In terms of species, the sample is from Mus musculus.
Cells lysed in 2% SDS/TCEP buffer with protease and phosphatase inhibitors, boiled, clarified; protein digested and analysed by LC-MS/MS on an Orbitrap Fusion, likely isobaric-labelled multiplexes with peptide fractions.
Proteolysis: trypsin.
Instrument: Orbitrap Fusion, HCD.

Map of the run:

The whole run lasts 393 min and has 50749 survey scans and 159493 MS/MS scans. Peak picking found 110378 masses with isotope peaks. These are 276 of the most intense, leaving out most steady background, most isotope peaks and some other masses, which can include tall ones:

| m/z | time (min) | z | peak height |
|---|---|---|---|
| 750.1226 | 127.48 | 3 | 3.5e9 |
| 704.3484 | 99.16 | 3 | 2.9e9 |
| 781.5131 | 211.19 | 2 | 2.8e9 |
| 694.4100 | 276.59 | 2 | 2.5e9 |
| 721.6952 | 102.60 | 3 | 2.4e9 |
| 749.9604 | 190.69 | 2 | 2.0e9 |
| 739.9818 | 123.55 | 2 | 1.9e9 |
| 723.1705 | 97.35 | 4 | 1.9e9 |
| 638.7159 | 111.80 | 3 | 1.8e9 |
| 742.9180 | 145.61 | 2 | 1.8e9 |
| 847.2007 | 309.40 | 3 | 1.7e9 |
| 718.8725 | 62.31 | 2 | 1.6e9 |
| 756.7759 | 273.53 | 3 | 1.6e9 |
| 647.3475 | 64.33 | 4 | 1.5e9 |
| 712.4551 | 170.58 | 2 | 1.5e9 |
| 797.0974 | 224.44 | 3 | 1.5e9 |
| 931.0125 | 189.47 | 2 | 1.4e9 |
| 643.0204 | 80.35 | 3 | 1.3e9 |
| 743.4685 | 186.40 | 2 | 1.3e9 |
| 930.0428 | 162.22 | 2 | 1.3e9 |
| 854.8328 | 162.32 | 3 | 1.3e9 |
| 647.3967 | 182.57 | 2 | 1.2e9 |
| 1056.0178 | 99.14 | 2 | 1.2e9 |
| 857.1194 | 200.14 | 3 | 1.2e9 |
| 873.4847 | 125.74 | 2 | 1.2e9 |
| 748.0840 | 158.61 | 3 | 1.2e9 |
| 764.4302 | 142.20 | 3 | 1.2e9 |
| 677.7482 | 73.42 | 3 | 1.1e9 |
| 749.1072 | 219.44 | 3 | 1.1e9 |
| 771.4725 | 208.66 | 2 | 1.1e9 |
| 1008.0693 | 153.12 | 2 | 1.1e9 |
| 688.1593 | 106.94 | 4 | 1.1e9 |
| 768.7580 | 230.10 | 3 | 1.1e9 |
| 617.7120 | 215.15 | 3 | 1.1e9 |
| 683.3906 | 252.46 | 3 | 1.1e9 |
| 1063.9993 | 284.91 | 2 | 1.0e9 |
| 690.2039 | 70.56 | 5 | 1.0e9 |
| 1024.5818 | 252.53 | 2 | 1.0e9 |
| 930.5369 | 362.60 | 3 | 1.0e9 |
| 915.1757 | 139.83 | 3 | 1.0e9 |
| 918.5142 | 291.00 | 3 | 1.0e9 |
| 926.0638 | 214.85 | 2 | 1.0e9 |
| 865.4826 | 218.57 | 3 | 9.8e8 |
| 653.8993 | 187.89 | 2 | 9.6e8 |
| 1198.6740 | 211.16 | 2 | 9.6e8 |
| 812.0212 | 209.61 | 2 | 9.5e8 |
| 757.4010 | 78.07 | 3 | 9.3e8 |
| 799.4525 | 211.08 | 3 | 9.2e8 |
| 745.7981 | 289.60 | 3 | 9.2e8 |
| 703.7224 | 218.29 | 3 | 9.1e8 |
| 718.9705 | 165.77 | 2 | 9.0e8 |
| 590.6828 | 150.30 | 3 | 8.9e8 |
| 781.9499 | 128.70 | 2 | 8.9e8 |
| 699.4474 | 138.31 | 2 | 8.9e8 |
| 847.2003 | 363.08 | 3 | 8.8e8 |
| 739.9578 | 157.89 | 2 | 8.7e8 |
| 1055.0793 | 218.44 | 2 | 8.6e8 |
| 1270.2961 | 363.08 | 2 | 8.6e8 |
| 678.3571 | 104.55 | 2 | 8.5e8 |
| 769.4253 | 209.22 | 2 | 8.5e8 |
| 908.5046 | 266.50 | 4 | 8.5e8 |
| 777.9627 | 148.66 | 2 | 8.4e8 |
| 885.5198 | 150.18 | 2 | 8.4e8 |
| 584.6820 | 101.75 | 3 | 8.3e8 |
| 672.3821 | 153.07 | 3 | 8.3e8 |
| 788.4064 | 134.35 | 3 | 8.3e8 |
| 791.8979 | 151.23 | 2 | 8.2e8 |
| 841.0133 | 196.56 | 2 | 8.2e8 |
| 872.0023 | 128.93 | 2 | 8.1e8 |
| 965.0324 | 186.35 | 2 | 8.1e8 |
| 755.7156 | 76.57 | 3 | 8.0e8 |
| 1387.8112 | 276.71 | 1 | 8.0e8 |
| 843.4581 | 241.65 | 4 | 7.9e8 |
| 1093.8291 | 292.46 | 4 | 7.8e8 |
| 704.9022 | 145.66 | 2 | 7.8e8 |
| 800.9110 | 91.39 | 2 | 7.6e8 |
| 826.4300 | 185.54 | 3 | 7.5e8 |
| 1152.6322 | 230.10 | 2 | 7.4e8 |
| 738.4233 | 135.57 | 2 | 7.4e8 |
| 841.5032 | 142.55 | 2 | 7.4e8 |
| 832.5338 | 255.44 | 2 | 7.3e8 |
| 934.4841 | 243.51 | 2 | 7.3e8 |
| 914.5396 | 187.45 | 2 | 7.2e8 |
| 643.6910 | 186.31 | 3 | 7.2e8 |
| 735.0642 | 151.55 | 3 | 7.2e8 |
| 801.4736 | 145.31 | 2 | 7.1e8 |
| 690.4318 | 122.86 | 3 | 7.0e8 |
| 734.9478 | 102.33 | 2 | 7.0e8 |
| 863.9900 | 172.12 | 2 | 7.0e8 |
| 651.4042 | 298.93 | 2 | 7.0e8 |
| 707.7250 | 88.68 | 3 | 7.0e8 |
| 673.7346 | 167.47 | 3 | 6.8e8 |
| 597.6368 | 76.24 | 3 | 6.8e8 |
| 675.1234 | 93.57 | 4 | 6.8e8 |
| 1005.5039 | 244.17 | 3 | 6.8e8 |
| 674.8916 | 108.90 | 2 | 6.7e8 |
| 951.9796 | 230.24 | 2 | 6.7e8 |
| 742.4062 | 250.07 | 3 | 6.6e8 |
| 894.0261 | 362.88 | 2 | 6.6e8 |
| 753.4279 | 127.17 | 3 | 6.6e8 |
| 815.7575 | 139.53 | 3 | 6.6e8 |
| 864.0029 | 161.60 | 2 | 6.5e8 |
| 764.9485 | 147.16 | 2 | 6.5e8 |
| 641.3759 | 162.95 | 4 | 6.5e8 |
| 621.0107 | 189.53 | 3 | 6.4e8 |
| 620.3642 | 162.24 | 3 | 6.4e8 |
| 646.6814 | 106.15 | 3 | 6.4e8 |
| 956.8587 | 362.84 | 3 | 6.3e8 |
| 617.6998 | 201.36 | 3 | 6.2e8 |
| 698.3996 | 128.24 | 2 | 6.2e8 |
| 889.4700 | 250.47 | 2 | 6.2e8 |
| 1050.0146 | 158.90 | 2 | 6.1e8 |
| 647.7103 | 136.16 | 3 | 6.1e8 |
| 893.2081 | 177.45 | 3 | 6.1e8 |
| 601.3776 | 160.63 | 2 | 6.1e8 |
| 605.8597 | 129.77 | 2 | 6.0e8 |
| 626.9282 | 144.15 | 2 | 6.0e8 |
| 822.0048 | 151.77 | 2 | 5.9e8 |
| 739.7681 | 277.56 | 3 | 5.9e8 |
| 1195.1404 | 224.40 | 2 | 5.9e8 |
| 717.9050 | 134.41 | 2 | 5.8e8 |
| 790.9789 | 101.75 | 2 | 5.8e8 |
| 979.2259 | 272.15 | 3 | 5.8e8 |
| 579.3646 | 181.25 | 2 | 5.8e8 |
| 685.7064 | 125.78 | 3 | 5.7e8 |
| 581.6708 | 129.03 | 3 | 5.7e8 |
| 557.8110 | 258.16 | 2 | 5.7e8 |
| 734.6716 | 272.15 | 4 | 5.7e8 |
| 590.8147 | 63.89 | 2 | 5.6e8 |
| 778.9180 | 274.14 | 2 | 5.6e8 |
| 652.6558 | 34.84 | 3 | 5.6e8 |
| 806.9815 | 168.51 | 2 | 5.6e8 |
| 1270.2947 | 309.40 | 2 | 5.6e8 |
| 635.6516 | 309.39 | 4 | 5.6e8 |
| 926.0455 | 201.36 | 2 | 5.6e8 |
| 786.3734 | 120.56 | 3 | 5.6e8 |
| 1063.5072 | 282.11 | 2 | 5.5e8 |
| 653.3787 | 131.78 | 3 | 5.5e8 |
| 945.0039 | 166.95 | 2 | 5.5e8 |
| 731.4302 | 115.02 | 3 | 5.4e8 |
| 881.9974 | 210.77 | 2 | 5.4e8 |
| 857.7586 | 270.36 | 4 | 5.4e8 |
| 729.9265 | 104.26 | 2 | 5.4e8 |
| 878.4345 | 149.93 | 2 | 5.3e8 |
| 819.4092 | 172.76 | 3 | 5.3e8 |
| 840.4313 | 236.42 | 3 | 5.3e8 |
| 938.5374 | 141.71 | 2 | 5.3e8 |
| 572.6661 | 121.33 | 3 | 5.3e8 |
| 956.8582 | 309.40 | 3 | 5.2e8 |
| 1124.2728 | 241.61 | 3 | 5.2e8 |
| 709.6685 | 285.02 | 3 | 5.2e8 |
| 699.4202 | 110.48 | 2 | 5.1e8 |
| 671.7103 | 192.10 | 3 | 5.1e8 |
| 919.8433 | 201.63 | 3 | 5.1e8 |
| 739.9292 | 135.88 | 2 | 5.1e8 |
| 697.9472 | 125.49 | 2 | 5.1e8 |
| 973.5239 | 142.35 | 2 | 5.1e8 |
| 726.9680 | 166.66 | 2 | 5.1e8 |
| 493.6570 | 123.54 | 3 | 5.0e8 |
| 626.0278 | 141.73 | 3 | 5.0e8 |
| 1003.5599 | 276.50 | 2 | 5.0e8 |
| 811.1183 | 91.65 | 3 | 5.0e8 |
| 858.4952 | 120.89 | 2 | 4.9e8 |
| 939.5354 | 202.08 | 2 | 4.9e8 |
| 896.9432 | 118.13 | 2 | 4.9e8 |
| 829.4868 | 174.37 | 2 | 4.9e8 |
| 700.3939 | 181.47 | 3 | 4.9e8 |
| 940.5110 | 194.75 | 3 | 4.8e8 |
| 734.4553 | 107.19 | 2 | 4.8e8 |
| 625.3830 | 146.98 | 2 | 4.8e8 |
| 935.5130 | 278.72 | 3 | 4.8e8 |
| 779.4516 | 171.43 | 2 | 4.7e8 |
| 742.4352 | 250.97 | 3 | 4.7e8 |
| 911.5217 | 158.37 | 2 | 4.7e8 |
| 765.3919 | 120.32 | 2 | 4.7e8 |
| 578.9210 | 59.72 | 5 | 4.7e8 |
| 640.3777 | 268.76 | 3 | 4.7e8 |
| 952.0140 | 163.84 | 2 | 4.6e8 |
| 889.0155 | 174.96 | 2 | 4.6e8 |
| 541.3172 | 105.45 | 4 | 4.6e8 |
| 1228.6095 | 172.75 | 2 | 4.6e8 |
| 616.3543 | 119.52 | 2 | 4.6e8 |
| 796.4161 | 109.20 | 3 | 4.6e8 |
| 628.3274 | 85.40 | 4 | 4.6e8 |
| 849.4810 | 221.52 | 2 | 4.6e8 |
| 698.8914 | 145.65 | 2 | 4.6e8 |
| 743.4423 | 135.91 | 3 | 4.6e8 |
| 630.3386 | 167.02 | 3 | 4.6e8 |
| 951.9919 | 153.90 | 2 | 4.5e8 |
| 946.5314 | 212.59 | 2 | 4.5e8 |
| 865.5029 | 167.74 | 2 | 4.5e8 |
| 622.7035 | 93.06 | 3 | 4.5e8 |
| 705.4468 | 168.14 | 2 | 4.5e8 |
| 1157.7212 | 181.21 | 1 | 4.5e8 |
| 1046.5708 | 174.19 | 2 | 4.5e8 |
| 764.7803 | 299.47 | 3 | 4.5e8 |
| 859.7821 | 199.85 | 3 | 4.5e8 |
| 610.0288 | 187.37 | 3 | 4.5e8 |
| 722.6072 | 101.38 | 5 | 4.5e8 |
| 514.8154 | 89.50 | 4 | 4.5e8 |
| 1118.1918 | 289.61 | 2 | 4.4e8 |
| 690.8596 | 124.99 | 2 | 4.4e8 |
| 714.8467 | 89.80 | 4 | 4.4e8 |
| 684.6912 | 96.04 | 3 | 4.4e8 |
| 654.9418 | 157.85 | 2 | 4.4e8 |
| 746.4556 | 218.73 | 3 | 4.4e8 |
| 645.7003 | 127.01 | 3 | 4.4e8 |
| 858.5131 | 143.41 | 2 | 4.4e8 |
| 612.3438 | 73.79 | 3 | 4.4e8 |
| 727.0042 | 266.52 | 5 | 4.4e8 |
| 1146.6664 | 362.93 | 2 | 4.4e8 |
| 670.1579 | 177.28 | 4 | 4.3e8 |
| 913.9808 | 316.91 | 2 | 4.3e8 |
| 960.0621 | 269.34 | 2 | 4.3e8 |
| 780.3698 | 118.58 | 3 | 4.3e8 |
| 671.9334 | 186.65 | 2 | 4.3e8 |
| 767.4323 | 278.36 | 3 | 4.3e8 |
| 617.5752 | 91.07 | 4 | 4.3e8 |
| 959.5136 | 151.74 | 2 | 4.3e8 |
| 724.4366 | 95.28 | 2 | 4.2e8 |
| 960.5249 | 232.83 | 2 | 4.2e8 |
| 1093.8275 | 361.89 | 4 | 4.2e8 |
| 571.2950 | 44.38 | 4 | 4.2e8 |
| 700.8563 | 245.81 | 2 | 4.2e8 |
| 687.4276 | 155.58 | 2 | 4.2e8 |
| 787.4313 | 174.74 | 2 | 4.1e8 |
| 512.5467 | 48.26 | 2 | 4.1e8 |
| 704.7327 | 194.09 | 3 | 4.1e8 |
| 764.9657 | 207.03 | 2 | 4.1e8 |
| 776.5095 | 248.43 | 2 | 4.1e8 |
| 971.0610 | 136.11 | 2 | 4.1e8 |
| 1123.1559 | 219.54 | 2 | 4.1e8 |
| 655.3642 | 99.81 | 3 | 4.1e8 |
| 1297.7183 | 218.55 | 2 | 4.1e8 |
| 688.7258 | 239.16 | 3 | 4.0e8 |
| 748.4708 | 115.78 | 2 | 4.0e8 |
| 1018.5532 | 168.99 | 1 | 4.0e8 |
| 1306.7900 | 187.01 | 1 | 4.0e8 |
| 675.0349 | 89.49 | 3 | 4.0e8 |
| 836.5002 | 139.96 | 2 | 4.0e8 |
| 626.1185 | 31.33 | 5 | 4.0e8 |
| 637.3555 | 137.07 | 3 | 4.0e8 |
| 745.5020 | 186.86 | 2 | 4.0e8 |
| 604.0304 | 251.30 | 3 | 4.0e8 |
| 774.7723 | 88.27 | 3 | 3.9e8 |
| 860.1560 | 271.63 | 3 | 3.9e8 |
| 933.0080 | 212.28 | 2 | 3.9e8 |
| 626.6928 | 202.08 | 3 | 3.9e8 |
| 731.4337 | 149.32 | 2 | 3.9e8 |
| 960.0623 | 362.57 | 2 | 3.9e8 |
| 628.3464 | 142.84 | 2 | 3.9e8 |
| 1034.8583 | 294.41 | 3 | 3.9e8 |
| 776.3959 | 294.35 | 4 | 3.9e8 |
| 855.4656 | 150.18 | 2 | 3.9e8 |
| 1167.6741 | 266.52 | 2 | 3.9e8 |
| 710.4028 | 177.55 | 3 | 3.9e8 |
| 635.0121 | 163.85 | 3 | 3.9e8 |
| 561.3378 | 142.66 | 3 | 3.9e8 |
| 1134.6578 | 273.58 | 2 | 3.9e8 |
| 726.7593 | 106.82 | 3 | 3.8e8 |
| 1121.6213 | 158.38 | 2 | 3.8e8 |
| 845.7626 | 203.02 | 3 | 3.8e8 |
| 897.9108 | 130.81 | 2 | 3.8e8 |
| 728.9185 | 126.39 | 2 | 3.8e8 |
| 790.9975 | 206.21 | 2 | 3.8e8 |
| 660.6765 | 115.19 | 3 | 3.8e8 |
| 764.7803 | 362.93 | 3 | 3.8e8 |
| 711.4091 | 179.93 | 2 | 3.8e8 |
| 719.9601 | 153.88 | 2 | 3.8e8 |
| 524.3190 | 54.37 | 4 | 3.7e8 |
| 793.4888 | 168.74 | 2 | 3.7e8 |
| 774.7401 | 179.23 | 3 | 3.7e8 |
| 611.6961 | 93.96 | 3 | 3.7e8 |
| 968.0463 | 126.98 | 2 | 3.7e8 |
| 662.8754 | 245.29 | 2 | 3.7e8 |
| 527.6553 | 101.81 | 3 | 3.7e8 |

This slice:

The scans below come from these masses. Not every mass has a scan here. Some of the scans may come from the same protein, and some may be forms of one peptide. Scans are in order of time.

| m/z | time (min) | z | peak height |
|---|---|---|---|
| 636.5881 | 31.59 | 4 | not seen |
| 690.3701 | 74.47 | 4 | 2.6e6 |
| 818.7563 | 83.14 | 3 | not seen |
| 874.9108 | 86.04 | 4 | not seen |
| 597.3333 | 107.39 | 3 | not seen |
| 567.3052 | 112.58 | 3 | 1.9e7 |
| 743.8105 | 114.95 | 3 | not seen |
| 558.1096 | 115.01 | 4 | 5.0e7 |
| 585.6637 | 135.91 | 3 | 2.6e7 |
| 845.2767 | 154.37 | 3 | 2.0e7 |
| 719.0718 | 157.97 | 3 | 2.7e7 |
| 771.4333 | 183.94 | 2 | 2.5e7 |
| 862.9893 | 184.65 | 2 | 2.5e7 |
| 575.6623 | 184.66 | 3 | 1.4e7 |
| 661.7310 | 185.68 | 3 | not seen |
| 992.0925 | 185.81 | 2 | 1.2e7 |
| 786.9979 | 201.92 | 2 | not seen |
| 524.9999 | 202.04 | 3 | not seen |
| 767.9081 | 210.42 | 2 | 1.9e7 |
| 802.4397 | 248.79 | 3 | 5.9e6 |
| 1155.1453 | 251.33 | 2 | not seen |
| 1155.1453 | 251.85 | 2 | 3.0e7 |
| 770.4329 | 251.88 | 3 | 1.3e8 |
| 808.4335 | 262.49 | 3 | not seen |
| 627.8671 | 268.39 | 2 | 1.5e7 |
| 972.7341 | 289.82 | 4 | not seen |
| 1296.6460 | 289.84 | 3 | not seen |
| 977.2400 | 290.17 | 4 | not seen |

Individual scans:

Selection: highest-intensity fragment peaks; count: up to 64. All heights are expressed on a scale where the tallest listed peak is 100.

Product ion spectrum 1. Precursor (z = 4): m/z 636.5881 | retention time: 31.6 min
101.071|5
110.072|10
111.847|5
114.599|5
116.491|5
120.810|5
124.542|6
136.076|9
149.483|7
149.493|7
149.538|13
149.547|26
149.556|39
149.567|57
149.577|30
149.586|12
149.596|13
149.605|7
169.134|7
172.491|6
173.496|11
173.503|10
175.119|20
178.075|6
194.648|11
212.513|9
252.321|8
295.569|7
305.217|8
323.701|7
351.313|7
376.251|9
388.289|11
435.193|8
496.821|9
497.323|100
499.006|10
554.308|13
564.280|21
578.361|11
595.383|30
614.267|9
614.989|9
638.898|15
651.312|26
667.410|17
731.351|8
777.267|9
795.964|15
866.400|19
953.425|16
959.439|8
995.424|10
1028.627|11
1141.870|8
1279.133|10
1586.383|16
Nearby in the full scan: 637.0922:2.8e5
Matched peaks:
101.07 → Imm-Q
136.08 → Imm-Y
175.12 → y1
305.22 → whole tag
376.25 → b1
497.32 → b4 2+
564.28 → y4
595.38 → b6 2+
638.90 → b7 2+
651.31 → y5
667.41 → b8 2+
795.96 → b10 2+
866.40 → y7
953.43 → y8
Candidate: [TMTpro]-AQGK[TMTpro]PVSGQESSQSPYER
Chance of being right: 99%

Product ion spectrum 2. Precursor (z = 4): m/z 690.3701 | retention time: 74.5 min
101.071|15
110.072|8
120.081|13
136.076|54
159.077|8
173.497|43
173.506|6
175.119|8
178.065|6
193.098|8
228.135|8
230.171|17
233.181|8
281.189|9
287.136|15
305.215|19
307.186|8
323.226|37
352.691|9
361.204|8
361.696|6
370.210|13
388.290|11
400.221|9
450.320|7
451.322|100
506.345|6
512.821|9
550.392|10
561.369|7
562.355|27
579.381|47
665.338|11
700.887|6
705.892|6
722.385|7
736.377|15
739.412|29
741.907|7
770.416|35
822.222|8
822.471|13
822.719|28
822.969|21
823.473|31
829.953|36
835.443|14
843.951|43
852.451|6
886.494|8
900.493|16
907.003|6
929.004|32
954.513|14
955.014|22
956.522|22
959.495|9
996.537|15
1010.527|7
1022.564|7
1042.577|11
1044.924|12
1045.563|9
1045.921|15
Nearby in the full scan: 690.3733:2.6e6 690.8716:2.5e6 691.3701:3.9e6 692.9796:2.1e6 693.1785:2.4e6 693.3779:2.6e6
Matched peaks:
101.07 → Imm-Q
110.07 → Imm-H
120.08 → Imm-F
136.08 → Imm-Y
228.14 → VQ internal
305.22 → whole tag
361.70 → y3-NH3 2+
370.21 → y3 2+
451.32 → y1
561.37 → y2-H2O
562.36 → y2-NH3
579.38 → y2
722.39 → y3-NH3
739.41 → y3
741.91 → b11 2+
770.42 → b12 2+
835.44 → b13-NH3 2+
843.95 → b13 2+
900.49 → b14 2+
929.00 → b15 2+
959.50 → y5
1010.53 → b16 2+
Candidate: [TMTpro]-SAQLQHAVQSQGFIGYC[Carbamidomethyl]QK[TMTpro]
Chance of being right: 90%

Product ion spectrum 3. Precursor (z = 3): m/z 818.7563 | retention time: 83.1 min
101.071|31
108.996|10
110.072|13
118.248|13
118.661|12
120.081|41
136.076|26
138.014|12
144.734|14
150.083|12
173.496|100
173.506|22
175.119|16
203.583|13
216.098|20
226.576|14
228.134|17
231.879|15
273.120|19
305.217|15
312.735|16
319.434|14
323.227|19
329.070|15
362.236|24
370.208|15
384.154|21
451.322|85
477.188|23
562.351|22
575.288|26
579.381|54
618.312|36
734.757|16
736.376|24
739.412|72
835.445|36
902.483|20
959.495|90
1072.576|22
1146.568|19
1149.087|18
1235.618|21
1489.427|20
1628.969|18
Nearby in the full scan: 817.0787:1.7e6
Relative to scan 2, this peptide measures about 304.20 Da lighter. Shared peaks include scan 2's y1, y2, y3, y3 2+ and y5. Shifted by that mass, divided by the ion's charge: scan 2's b12 2+ to 618.31.
Matched peaks:
101.07 → Imm-Q
110.07 → Imm-H
120.08 → Imm-F
136.08 → Imm-Y
216.10 → QS internal
228.13 → VQ internal
273.12 → SQG internal
305.22 → whole tag
370.21 → y3 2+
451.32 → y1
562.35 → y2-NH3
579.38 → y2
618.31 → b12 2+
736.38 → b7
739.41 → y3
835.45 → b8
902.48 → y4
959.50 → y5
1072.58 → y6
1235.62 → b12
Candidate: SAQLQHAVQSQGFIGYC[Carbamidomethyl]QK[TMTpro]
Chance of being right: 99%

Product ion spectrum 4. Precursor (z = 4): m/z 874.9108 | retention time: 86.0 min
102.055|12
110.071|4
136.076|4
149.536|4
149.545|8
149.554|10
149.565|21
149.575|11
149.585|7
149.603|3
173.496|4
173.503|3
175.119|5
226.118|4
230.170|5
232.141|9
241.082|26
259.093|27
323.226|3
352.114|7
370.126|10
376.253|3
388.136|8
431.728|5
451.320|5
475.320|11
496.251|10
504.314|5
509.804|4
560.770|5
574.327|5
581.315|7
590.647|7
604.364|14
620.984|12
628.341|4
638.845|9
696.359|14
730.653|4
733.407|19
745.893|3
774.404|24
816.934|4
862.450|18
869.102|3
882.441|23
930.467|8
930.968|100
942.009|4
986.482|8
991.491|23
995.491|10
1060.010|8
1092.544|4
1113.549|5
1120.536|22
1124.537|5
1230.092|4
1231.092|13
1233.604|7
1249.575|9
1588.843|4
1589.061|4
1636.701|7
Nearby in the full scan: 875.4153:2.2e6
Matched peaks:
102.06 → Imm-E
241.08 → EE-H2O internal
259.09 → EE internal
370.13 → EEE-H2O internal
388.14 → EEE internal
451.32 → y1
475.32 → b2
509.80 → y7 2+
574.33 → y8 2+
604.36 → b3
620.98 → y15 3+
638.85 → y9 2+
696.36 → y10 2+
733.41 → b4
745.89 → y11 2+
774.40 → y12 2+
862.45 → b5
882.44 → y14 2+
930.97 → y15 2+
986.48 → y16-H2O 2+
991.49 → b6
995.49 → y16 2+
1060.01 → y17 2+
1092.54 → a7
1120.54 → b7
1124.54 → y18 2+
1249.58 → b8
1636.70 → b11
Candidate: [TMTpro]-GLEEEEEEEEEPSEGVDEERPEAGGK[TMTpro]
Chance of being right: 99%

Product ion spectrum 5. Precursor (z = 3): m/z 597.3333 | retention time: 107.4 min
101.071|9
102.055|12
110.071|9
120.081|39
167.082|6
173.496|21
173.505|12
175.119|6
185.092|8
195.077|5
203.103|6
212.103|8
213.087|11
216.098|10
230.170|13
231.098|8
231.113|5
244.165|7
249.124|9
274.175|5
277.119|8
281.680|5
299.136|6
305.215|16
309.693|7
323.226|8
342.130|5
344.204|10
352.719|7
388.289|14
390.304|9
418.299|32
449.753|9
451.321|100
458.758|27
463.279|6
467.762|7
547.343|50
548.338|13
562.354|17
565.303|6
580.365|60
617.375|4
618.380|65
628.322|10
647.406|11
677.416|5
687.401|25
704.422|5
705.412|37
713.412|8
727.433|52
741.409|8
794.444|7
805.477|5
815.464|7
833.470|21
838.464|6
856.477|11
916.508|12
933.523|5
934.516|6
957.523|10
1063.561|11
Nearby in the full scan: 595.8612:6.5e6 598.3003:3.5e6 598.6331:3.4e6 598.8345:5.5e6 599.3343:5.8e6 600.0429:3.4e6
Matched peaks:
101.07 → Imm-Q
102.06 → Imm-E
120.08 → Imm-F
203.10 → TE-CO internal
213.09 → TE-H2O internal
216.10 → SQ internal
231.10 → TE internal
249.12 → EF-CO internal
277.12 → EF internal
281.68 → y2-H2O 2+
305.22 → whole tag
390.30 → a1
418.30 → b1
451.32 → y1
547.34 → b2
562.35 → y2-H2O
580.37 → y2
618.38 → b3
677.42 → a4
687.40 → b4-H2O
705.41 → b4
727.43 → y3
805.48 → a5
815.46 → b5-H2O
833.47 → b5
838.46 → y4-H2O
856.48 → y4
916.51 → b6-H2O
934.52 → b6
957.52 → y5
1063.56 → b7
Candidate: [TMTpro]-IEASQTEFEK[TMTpro]
Chance of being right: 99%

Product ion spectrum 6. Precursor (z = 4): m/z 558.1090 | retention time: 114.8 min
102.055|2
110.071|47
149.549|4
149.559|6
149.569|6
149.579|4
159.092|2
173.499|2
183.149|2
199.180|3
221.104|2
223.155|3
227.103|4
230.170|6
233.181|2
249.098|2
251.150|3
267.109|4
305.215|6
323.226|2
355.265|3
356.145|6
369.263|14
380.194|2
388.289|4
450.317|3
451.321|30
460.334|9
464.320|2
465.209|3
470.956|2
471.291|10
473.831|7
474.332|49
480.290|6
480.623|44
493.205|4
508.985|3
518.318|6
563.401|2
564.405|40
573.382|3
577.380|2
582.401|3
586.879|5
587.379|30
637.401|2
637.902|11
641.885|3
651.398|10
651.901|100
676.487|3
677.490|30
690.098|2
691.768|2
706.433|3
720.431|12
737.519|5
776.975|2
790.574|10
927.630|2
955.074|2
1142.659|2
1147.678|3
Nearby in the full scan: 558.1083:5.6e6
Matched peaks:
102.06 → Imm-E
110.07 → Imm-H
223.16 → HL-CO internal
227.10 → PE internal
249.10 → EH-H2O internal
251.15 → HL internal
267.11 → EH internal
305.22 → whole tag
356.15 → PEE internal
369.26 → b1 2+
380.19 → EHL internal
451.32 → y1
464.32 → y5 2+
474.33 → b3 2+
480.62 → b7 3+
493.21 → PEEH internal
518.32 → b8 3+
564.41 → y2
587.38 → b5 2+
641.89 → y8 2+
651.90 → b6 2+
677.49 → y3
720.43 → b7 2+
737.52 → b1
776.98 → b8 2+
790.57 → y4
927.63 → y5
Candidate: [TMTpro]-K[TMTpro]PIPEEHLILK[TMTpro]
Chance of being right: 99%

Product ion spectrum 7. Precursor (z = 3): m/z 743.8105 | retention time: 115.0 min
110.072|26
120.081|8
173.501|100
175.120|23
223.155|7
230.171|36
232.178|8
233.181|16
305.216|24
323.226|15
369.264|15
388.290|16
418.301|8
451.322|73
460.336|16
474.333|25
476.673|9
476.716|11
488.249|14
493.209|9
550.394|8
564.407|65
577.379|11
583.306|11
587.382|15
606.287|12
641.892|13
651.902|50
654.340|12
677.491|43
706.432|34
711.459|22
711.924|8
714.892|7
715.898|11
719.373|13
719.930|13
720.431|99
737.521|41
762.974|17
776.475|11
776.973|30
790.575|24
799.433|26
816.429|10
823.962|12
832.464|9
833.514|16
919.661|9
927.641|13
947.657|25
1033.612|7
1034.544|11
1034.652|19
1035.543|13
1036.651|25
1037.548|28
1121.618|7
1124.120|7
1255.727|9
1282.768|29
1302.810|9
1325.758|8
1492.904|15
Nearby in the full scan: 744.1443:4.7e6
Same neutral mass as scan 6, at another charge and at about the same time. Shared peaks include scan 6's b7 2+, b8 2+, y1, y2, y3, y4, y5 and y8 2+.
Matched peaks:
110.07 → Imm-H
305.22 → whole tag
369.26 → b1 2+
451.32 → y1
474.33 → b3 2+
493.21 → PEEH internal
564.41 → y2
587.38 → b5 2+
606.29 → PEEHL internal
641.89 → y8 2+
651.90 → b6 2+
677.49 → y3
711.92 → b7-NH3 2+
719.37 → PEEHLI internal
720.43 → b7 2+
737.52 → b1
776.97 → b8 2+
790.58 → y4
833.51 → b9 2+
919.66 → a3
927.64 → y5
947.66 → b3
1282.77 → y8
1492.90 → y10
Candidate: [TMTpro]-K[TMTpro]PIPEEHLILK[TMTpro]
Chance of being right: 99%

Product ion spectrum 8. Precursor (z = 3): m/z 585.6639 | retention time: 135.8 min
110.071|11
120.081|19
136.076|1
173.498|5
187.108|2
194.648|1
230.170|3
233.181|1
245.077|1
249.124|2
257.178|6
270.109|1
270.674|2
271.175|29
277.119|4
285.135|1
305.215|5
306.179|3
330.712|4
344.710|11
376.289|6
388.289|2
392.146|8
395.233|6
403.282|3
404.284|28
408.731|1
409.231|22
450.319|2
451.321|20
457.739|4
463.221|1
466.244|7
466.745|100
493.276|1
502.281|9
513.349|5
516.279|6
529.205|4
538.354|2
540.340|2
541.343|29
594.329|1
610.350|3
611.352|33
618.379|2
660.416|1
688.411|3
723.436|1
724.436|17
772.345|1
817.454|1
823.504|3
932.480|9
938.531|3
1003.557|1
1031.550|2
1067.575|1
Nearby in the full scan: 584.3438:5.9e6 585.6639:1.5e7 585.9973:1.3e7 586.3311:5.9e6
Matched peaks:
110.07 → Imm-H
120.08 → Imm-F
245.08 → ED internal
249.12 → FE-CO internal
271.18 → b2 2+
277.12 → FE internal
285.14 → HF internal
305.22 → whole tag
306.18 → y2 2+
344.71 → b3 2+
376.29 → a1
392.15 → FED internal
404.28 → b1
409.23 → b4 2+
451.32 → y1
457.74 → b5-H2O 2+
466.75 → b5 2+
513.35 → a2
516.28 → b6 2+
529.21 → HFED internal
541.34 → b2
594.33 → y2-NH3
611.35 → y2
660.42 → a3
688.41 → b3
724.44 → y3
817.45 → b4
823.50 → y4
932.48 → b5
938.53 → y5
1003.56 → a6
1031.55 → b6
1067.58 → y6
Candidate: [TMTpro]-VHFEDVLC[Carbamidomethyl]K[TMTpro]
Chance of being right: 99%

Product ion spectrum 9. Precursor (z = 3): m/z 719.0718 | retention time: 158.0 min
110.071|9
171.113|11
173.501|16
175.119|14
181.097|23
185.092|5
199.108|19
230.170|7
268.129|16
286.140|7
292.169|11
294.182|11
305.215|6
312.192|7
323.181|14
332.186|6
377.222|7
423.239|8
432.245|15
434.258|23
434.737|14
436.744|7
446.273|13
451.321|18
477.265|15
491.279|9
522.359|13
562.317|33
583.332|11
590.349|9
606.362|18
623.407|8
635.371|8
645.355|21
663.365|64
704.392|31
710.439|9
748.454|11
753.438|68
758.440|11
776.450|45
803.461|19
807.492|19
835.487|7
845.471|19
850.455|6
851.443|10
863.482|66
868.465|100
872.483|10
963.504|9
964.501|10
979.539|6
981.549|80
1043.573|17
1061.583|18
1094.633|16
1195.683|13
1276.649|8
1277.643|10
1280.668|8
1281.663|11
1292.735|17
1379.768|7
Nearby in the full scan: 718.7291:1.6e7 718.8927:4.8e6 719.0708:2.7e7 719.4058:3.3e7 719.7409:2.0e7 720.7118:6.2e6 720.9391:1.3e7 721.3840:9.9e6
Matched peaks:
110.07 → Imm-H
171.11 → GL internal
175.12 → y1
181.10 → PT-H2O internal
185.09 → SP internal
199.11 → PT internal
268.13 → SPT-H2O internal
286.14 → SPT internal
292.17 → y5 2+
294.18 → PTI-H2O internal
305.22 → whole tag
312.19 → PTI internal
377.22 → y7 2+
434.26 → b1
434.74 → y8 2+
446.27 → y4
491.28 → y9 2+
562.32 → b2
583.33 → y5
635.37 → a3
645.36 → b3-H2O
663.37 → b3
748.45 → a4
753.44 → y7
758.44 → b4-H2O
776.45 → b4
835.49 → a5
845.47 → b5-H2O
850.46 → y8-H2O
851.44 → y8-NH3
863.48 → b5
868.47 → y8
981.55 → y9
1043.57 → b7-H2O
1061.58 → b7
1094.63 → y10
1195.68 → y11
1292.74 → y12
1379.77 → y13
Candidate: [TMTpro]-EQTLSPTIIN[Deamidated]GLHSIAR
Chance of being right: 99%

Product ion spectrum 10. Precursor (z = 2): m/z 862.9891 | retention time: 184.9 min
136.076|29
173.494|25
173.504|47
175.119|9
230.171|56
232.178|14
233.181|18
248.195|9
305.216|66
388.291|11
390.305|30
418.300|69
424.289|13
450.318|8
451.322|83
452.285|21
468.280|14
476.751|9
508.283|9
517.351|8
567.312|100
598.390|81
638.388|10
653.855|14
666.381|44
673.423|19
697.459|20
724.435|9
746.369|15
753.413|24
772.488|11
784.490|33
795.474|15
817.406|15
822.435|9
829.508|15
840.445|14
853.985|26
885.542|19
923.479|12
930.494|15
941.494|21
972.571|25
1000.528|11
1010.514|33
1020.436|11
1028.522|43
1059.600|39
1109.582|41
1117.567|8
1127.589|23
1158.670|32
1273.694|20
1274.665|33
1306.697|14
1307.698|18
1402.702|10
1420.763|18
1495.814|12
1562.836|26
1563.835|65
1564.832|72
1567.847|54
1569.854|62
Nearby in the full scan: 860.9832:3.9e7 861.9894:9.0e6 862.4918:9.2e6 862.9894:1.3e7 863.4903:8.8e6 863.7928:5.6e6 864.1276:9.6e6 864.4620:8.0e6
Matched peaks:
305.22 → whole tag
424.29 → a1
451.32 → y1
452.29 → b1
567.31 → b2
598.39 → y2
638.39 → a3
666.38 → b3
697.46 → y3
753.41 → b4
784.49 → y4
822.44 → b5-H2O
840.45 → b5
853.99 → parent-H2O 2+
885.54 → y5
923.48 → b6-H2O
941.49 → b6
972.57 → y6
1000.53 → a7
1010.51 → b7-H2O
1028.52 → b7
1059.60 → y7
1109.58 → b8-H2O
1127.59 → b8
1158.67 → y8
1273.69 → y9
1274.67 → b9
Candidate: [TMTpro]-FDVSSTSVFK[TMTpro]
Chance of being right: 99%

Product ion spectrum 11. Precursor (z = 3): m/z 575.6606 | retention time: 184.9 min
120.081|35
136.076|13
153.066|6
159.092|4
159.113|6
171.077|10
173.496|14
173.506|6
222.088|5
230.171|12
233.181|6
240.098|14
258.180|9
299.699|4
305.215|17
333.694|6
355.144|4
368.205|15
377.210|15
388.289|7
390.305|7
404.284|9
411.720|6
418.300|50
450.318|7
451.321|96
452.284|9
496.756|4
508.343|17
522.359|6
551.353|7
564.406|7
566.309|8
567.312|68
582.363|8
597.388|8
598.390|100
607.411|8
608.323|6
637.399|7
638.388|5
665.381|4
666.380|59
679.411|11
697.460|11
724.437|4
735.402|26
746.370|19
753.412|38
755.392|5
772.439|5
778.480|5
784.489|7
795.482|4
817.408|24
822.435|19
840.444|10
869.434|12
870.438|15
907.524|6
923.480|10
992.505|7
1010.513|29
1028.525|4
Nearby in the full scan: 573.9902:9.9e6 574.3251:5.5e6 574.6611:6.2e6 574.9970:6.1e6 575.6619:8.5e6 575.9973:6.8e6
Same neutral mass as scan 10, in a different charge state and at about the same time. Shared peaks include that scan's b3, b4, b5, b7, y1, y2, y3 and y4.
Matched peaks:
120.08 → Imm-F
299.70 → y2 2+
305.22 → whole tag
451.32 → y1
452.28 → b1
567.31 → b2
598.39 → y2
638.39 → a3
666.38 → b3
697.46 → y3
735.40 → b4-H2O
753.41 → b4
784.49 → y4
822.44 → b5-H2O
840.44 → b5
923.48 → b6-H2O
1010.51 → b7-H2O
1028.53 → b7
Candidate: [TMTpro]-FDVSSTSVFK[TMTpro]
Chance of being right: 99%
Probable co-eluting peptide: [TMTpro]-DSTFNVFVGK[TMTpro] (3+, m/z 574.66): y2 508.34, y3 607.41, b3 608.32, b4 755.39, b5 869.43

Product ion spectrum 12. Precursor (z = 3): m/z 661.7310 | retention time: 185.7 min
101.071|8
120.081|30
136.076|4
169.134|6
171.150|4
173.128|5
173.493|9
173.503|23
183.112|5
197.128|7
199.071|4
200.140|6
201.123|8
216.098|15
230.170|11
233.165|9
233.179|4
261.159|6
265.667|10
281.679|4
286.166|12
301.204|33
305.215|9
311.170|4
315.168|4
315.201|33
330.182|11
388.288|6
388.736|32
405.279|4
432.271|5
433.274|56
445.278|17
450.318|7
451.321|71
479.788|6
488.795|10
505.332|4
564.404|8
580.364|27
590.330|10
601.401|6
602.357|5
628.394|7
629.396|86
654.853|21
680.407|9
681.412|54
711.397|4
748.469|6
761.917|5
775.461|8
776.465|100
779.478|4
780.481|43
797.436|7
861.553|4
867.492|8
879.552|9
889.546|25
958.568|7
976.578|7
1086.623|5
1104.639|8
Matched peaks:
101.07 → Imm-Q
120.08 → Imm-F
169.13 → PV-CO internal
173.13 → IS-CO internal
183.11 → IS-H2O internal
197.13 → PV internal
201.12 → IS internal
216.10 → SQ internal
233.17 → FI-CO internal
261.16 → FI internal
281.68 → y2-H2O 2+
305.22 → whole tag
315.17 → SQV internal
405.28 → a1
433.27 → b1
451.32 → y1
580.36 → y2
601.40 → a3
629.40 → b3
681.41 → y3
748.47 → a4
776.47 → b4
780.48 → y4
861.55 → a5
879.55 → y5
889.55 → b5
958.57 → b6-H2O
976.58 → b6
1086.62 → b7-H2O
1104.64 → b7
Candidate: [TMTpro]-QPVFISQVVTEK[TMTpro]
Chance of being right: 99%

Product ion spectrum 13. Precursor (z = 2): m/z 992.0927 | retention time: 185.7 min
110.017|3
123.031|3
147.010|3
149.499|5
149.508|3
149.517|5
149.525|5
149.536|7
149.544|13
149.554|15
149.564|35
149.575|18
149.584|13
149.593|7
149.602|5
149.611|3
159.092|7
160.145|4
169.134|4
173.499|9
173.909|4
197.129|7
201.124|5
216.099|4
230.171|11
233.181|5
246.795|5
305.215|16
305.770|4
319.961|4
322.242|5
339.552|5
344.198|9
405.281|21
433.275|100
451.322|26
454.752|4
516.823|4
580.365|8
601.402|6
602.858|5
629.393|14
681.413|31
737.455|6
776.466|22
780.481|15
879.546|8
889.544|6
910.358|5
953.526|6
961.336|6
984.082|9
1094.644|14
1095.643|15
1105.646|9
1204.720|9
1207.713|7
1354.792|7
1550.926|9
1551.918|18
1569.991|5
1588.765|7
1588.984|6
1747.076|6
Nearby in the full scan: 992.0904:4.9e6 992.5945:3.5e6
The same neutral mass as scan 12, at another charge and at about the same time. Shared peaks include scan 12's b3, b4, b5, y1, y2, y3, y4 and y5.
Matched peaks:
169.13 → PV-CO internal
197.13 → PV internal
201.12 → IS internal
216.10 → SQ internal
305.22 → whole tag
344.20 → PVF internal
405.28 → a1
433.28 → b1
451.32 → y1
580.37 → y2
601.40 → a3
629.39 → b3
681.41 → y3
776.47 → b4
780.48 → y4
879.55 → y5
889.54 → b5
1094.64 → y7
1095.64 → y7 M+1
1207.71 → y8
1354.79 → y9
1550.93 → y11
Candidate: [TMTpro]-QPVFISQVVTEK[TMTpro]
Chance of being right: 99%

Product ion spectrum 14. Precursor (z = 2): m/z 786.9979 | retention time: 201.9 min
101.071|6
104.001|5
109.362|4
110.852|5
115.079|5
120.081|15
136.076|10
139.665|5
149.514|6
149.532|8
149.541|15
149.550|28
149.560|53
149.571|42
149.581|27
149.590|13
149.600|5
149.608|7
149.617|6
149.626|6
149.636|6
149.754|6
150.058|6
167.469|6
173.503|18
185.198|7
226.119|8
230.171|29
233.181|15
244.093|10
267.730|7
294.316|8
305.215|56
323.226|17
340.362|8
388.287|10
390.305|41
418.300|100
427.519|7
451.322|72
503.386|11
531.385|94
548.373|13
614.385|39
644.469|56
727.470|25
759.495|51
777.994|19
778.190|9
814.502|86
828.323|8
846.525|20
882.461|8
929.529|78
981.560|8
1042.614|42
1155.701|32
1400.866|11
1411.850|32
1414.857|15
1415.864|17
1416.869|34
Matched peaks:
136.08 → Imm-Y
305.22 → whole tag
390.31 → a1
418.30 → b1
451.32 → y1
503.39 → a2
531.39 → b2
614.39 → y2
644.47 → b3
727.47 → y3
759.50 → b4
777.99 → parent-H2O 2+
814.50 → y4
846.53 → b5
929.53 → y5
1042.61 → y6
1155.70 → y7
Candidate: [TMTpro]-ILIDSIYK[TMTpro]
Chance of being right: 99%

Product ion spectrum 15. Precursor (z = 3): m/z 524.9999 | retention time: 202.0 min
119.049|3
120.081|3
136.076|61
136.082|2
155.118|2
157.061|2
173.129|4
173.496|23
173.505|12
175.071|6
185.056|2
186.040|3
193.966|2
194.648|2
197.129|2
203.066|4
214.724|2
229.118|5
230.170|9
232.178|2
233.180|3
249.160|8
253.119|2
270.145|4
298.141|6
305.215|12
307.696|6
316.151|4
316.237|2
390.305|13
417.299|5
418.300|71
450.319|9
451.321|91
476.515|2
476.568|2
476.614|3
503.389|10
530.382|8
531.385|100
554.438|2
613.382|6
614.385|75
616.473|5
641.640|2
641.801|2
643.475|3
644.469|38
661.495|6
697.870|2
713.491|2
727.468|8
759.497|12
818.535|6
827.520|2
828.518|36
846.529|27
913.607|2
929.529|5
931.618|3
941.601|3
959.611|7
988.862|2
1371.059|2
The same neutral mass as scan 14, in a different charge state and at about the same time. The peaks in common include that scan's b2, b3, b4, b5, y1, y2, y3 and y5.
Matched peaks:
136.08 → Imm-Y
175.07 → DS-CO internal
185.06 → DS-H2O internal
203.07 → DS internal
229.12 → ID internal
298.14 → IDS-H2O internal
305.22 → whole tag
307.70 → y2 2+
316.15 → IDS internal
390.31 → a1
418.30 → b1
451.32 → y1
503.39 → a2
531.39 → b2
614.39 → y2
616.47 → a3
644.47 → b3
727.47 → y3
759.50 → b4
818.54 → a5
828.52 → b5-H2O
846.53 → b5
929.53 → y5
931.62 → a6
941.60 → b6-H2O
959.61 → b6
Candidate: [TMTpro]-ILIDSIYK[TMTpro]
Chance of being right: 99%

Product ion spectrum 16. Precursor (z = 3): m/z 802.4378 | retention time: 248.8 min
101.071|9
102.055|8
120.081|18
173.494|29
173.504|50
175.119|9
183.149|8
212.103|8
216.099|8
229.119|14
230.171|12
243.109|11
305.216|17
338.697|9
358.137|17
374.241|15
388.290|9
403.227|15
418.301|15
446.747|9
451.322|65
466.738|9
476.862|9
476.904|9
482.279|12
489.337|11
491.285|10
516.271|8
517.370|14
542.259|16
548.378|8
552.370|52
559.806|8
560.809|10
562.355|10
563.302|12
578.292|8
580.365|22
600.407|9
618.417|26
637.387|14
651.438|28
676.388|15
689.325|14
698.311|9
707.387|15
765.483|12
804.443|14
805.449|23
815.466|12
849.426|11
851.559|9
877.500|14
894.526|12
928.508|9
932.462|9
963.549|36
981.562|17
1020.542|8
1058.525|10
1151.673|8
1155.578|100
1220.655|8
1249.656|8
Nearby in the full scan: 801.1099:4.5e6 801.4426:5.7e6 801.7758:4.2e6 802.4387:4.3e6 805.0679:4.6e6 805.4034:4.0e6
Matched peaks:
101.07 → Imm-Q
102.06 → Imm-E
120.08 → Imm-F
175.12 → y1
305.22 → whole tag
418.30 → b1
517.37 → b2
578.29 → y10 2+
600.41 → b3-H2O
618.42 → b3
689.33 → y6
765.48 → b4
894.53 → b5
963.55 → b6-H2O
981.56 → b6
1058.53 → y9
1151.67 → b8
1155.58 → y10
Candidate: [TMTpro]-LVTFESVAVPLQQGAEQQ[Deamidated]R
Chance of being right: 50%
Close rivals: [TMTpro]-LVTFESVAVPLQQGAEQ[Deamidated]QR (prob. 45%)

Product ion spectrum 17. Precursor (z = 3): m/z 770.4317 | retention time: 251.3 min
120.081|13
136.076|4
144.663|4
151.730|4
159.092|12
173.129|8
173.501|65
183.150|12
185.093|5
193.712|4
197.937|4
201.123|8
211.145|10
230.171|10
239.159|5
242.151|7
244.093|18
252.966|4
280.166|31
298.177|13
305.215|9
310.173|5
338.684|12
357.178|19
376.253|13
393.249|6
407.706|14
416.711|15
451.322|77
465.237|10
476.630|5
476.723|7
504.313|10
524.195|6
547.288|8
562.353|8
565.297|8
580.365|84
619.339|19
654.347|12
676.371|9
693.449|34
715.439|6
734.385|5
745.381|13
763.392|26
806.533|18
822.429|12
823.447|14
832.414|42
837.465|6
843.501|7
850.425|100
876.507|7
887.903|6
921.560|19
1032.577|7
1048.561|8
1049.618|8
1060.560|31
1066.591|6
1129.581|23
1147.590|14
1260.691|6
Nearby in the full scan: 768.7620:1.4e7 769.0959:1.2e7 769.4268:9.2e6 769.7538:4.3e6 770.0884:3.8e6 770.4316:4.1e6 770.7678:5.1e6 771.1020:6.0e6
Matched peaks:
173.13 → LS-CO internal
183.15 → PL-CO internal
185.09 → SP internal
201.12 → LS internal
211.15 → PL internal
242.15 → LQ internal
244.09 → QD internal
280.17 → SPL-H2O internal
298.18 → SPL internal
305.22 → whole tag
357.18 → LQD internal
376.25 → b1
451.32 → y1
504.31 → b2
562.35 → y2-H2O
580.37 → y2
619.34 → b3
654.35 → PLSLQD internal
693.45 → y3
745.38 → b5-H2O
763.39 → b5
806.53 → y4
822.43 → a6
832.41 → b6-H2O
837.47 → y13-NH3 2+
850.43 → b6
921.56 → y5
1049.62 → y6
1060.56 → b8
1129.58 → b9-H2O
1147.59 → b9
Candidate: [TMTpro]-AQDGSSPLSLQDLIEK[TMTpro]
Chance of being right: 99%

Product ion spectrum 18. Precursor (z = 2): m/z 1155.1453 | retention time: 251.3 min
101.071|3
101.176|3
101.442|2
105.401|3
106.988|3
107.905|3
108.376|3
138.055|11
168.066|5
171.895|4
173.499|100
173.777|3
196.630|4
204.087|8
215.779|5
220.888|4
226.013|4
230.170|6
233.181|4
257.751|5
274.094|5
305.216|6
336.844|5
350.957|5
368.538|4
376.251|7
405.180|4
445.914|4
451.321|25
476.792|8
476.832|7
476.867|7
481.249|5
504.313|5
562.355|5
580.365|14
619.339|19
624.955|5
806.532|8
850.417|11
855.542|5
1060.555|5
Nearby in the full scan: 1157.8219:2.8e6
Same neutral mass as scan 17, in a different charge state and at about the same time. Recurring here: that scan's b1, b2, b3, b6, b8, y1, y2 and y4.
Matched peaks:
101.07 → Imm-Q
305.22 → whole tag
376.25 → b1
451.32 → y1
504.31 → b2
562.36 → y2-H2O
580.37 → y2
619.34 → b3
806.53 → y4
850.42 → b6
1060.56 → b8
Candidate: [TMTpro]-AQDGSSPLSLQDLIEK[TMTpro]
Chance of being right: 99%

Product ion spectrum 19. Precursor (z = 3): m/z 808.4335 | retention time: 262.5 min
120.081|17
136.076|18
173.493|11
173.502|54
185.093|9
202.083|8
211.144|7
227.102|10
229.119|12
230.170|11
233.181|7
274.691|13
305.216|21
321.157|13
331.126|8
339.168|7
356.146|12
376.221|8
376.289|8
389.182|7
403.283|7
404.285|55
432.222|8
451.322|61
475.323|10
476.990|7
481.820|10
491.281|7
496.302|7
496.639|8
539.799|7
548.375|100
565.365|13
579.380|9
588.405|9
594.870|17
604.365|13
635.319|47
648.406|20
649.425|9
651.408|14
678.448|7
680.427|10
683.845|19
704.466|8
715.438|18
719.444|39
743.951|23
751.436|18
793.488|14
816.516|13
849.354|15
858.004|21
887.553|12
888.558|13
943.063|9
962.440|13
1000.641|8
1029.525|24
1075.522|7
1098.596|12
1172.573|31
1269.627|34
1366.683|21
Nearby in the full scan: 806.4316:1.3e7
Matched peaks:
120.08 → Imm-F
305.22 → whole tag
339.17 → PGPS internal
376.29 → a1
404.29 → b1
432.22 → y3
635.32 → y11 2+
648.41 → b3
683.85 → y12 2+
719.44 → b4
849.35 → y7
962.44 → y8
1075.52 → y9
1172.57 → y10
1269.63 → y11
1366.68 → y12
Candidate: [TMTpro]-VPFAPGPSPPPLLGNMDQER
Chance of being right: 90%

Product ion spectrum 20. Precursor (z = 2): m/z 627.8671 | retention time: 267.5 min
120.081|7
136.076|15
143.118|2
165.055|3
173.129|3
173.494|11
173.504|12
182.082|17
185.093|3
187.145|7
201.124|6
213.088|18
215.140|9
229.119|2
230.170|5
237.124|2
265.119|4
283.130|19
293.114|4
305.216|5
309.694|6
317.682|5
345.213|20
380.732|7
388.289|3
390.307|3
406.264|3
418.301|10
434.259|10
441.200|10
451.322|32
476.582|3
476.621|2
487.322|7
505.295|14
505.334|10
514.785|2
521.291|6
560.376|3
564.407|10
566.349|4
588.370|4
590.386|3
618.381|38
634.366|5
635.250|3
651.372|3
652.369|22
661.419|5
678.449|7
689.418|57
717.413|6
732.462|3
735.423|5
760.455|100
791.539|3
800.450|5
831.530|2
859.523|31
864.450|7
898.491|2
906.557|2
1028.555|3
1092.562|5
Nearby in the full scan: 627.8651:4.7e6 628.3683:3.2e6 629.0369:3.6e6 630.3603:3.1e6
Matched peaks:
136.08 → Imm-Y
182.08 → y1
187.15 → LT-CO internal
215.14 → LT internal
265.12 → y2-H2O
283.13 → y2
305.22 → whole tag
406.26 → a1
434.26 → b1
505.30 → b2
590.39 → a3
618.38 → b3
661.42 → a4
689.42 → b4
732.46 → a5
760.46 → b5
831.53 → a6
859.52 → b6
Candidate: [TMTpro]-EALAAVLTY
Chance of being right: 99%

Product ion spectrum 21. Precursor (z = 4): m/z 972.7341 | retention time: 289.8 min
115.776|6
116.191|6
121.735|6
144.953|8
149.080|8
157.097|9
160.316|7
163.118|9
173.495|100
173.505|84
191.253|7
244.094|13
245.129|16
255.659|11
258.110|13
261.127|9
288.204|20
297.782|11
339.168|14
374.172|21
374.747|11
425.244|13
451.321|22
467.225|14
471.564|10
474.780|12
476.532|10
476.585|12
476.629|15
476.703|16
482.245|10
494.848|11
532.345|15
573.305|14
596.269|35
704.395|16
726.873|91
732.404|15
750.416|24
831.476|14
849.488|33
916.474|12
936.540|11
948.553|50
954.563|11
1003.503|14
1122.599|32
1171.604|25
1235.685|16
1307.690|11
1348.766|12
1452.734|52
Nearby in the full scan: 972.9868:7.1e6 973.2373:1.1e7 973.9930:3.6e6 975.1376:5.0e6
Matched peaks:
258.11 → EAG internal
288.20 → y2
374.17 → PFE internal
532.35 → b2
704.40 → y6
726.87 → y14 2+
732.40 → b4-H2O
750.42 → b4
831.48 → b5-H2O
849.49 → b5
916.47 → y8
948.55 → b6
1003.50 → y9
1171.60 → y11
1452.73 → y14
Candidate: [TMTpro]-QVMSVVQDEESGLPFEAGVEPPSPASPDSVTELR
Chance of being right: 90%

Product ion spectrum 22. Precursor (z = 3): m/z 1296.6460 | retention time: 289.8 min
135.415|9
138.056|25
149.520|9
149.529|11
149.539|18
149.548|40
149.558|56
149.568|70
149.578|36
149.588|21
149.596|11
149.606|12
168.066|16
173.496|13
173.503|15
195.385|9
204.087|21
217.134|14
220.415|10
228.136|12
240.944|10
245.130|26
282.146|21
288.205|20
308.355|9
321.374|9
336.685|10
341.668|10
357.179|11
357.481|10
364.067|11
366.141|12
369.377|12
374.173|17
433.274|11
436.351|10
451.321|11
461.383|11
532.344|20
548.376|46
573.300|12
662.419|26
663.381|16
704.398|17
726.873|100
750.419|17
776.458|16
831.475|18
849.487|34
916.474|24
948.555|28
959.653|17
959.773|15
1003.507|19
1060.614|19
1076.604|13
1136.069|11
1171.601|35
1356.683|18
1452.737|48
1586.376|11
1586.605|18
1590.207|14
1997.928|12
Same neutral mass as scan 21, at another charge and at about the same time. Recurring here: that scan's b6, y2, y6, y8, y9, y11, y14 and y14 2+.
Matched peaks:
228.14 → AGV internal
282.15 → PPS internal
288.21 → y2
357.18 → EAGV internal
374.17 → PFE internal
433.27 → b1
532.34 → b2
663.38 → b3
704.40 → y6
726.87 → y14 2+
750.42 → b4
831.48 → b5-H2O
849.49 → b5
916.47 → y8
948.56 → b6
1003.51 → y9
1076.60 → b7
1171.60 → y11
1452.74 → y14
Candidate: [TMTpro]-QVMSVVQDEESGLPFEAGVEPPSPASPDSVTELR
Chance of being right: 90%

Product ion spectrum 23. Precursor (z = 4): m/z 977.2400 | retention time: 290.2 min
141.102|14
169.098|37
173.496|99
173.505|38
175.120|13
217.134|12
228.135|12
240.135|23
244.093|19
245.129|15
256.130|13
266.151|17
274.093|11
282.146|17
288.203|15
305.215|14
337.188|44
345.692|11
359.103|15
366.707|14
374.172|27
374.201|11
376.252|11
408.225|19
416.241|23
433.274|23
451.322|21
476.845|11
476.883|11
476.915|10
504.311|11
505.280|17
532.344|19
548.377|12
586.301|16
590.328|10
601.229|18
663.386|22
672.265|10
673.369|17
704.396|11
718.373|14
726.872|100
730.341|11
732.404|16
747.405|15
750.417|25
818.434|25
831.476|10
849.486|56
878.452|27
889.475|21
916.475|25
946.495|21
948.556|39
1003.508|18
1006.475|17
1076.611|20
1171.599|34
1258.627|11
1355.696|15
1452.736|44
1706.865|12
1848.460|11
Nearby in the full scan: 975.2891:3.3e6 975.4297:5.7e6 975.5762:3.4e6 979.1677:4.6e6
Matched peaks:
175.12 → y1
228.14 → AGV internal
256.13 → SPA internal
282.15 → PPS internal
288.20 → y2
305.22 → whole tag
433.27 → b1
532.34 → b2
586.30 → y11 2+
663.39 → b3
704.40 → y6
726.87 → y14 2+
732.40 → b4-H2O
750.42 → b4
831.48 → b5-H2O
849.49 → b5
916.48 → y8
948.56 → b6
1003.51 → y9
1076.61 → b7
1171.60 → y11
1258.63 → y12
1355.70 → y13
1452.74 → y14
1706.87 → b13
Candidate: [TMTpro]-QVMSVVQDEESGLP[Oxidation]FEAGVEPPSPASPDSVTELR via the M+2 peak
Chance of being right: 99%

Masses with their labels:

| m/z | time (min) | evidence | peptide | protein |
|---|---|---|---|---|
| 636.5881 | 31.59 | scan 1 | [TMTpro]-AQGK[TMTpro]PVSGQESSQSPYER | Sec31a |
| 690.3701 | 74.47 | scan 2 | [TMTpro]-SAQLQHAVQSQGFIGYC[Carbamidomethyl]QK[TMTpro] | Sec31a |
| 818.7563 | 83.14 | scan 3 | SAQLQHAVQSQGFIGYC[Carbamidomethyl]QK[TMTpro] | Sec31a |
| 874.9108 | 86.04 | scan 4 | [TMTpro]-GLEEEEEEEEEPSEGVDEERPEAGGK[TMTpro] | Gigyf1 |
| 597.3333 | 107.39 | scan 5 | [TMTpro]-IEASQTEFEK[TMTpro] | Sec31a |
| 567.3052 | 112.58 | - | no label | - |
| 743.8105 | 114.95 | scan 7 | [TMTpro]-K[TMTpro]PIPEEHLILK[TMTpro] | Sec31a |
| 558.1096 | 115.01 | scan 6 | [TMTpro]-K[TMTpro]PIPEEHLILK[TMTpro] | Sec31a |
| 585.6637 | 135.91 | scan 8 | [TMTpro]-VHFEDVLC[Carbamidomethyl]K[TMTpro] | Niban2 |
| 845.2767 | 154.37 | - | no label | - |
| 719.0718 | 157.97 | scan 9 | [TMTpro]-EQTLSPTIIN[Deamidated]GLHSIAR | Sec31a |
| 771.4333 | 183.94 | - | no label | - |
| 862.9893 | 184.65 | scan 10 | [TMTpro]-FDVSSTSVFK[TMTpro] | Niban2 |
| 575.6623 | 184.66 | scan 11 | [TMTpro]-FDVSSTSVFK[TMTpro] | Niban2 |
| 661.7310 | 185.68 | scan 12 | [TMTpro]-QPVFISQVVTEK[TMTpro] | Sec31a |
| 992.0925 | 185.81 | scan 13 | [TMTpro]-QPVFISQVVTEK[TMTpro] | Sec31a |
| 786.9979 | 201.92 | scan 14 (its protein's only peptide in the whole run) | [TMTpro]-ILIDSIYK[TMTpro] | Plch1 (rests on one peptide) |
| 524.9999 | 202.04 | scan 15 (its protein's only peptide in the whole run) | [TMTpro]-ILIDSIYK[TMTpro] | Plch1 (rests on one peptide) |
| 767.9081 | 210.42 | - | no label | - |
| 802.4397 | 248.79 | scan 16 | [TMTpro]-LVTFESVAVPLQQGAEQQ[Deamidated]R (site uncertain) | Sec31a |
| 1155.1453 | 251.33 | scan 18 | [TMTpro]-AQDGSSPLSLQDLIEK[TMTpro] | Sec31a |
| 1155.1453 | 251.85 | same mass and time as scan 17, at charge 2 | [TMTpro]-AQDGSSPLSLQDLIEK[TMTpro] | Sec31a |
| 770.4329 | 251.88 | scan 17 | [TMTpro]-AQDGSSPLSLQDLIEK[TMTpro] | Sec31a |
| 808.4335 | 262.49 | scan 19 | [TMTpro]-VPFAPGPSPPPLLGNMDQER | Gigyf1 |
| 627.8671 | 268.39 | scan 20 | [TMTpro]-EALAAVLTY | Sec31a |
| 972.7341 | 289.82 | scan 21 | [TMTpro]-QVMSVVQDEESGLPFEAGVEPPSPASPDSVTELR | Niban2 |
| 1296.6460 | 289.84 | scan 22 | [TMTpro]-QVMSVVQDEESGLPFEAGVEPPSPASPDSVTELR | Niban2 |
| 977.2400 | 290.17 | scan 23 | [TMTpro]-QVMSVVQDEESGLP[Oxidation]FEAGVEPPSPASPDSVTELR via the M+2 peak | Niban2 |

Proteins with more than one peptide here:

- Scans 1, 2, 3, 5, 6, 7, 9, 12, 13, 16, 17, 18 and 20: 9 peptides of Protein transport protein Sec31A (Sec31a, Q3UPL0). These scans cover residues 404-422, 424-435, 441-459, 461-470, 650-658, 707-722, 788-805, 1120-1130 and 1169-1185 of its 1230 residues.
- Scans 4 and 19: 2 peptides of GRB10-interacting GYF protein 1 (Gigyf1, Q99MR1). These scans cover residues 331-356 and 533-552 of its 1044 residues.
- Scans 8, 10, 11, 21, 22 and 23: 3 peptides of Protein Niban 2 (Niban2, Q8R1F1). These scans cover residues 285-293, 421-430 and 625-658 of its 749 residues.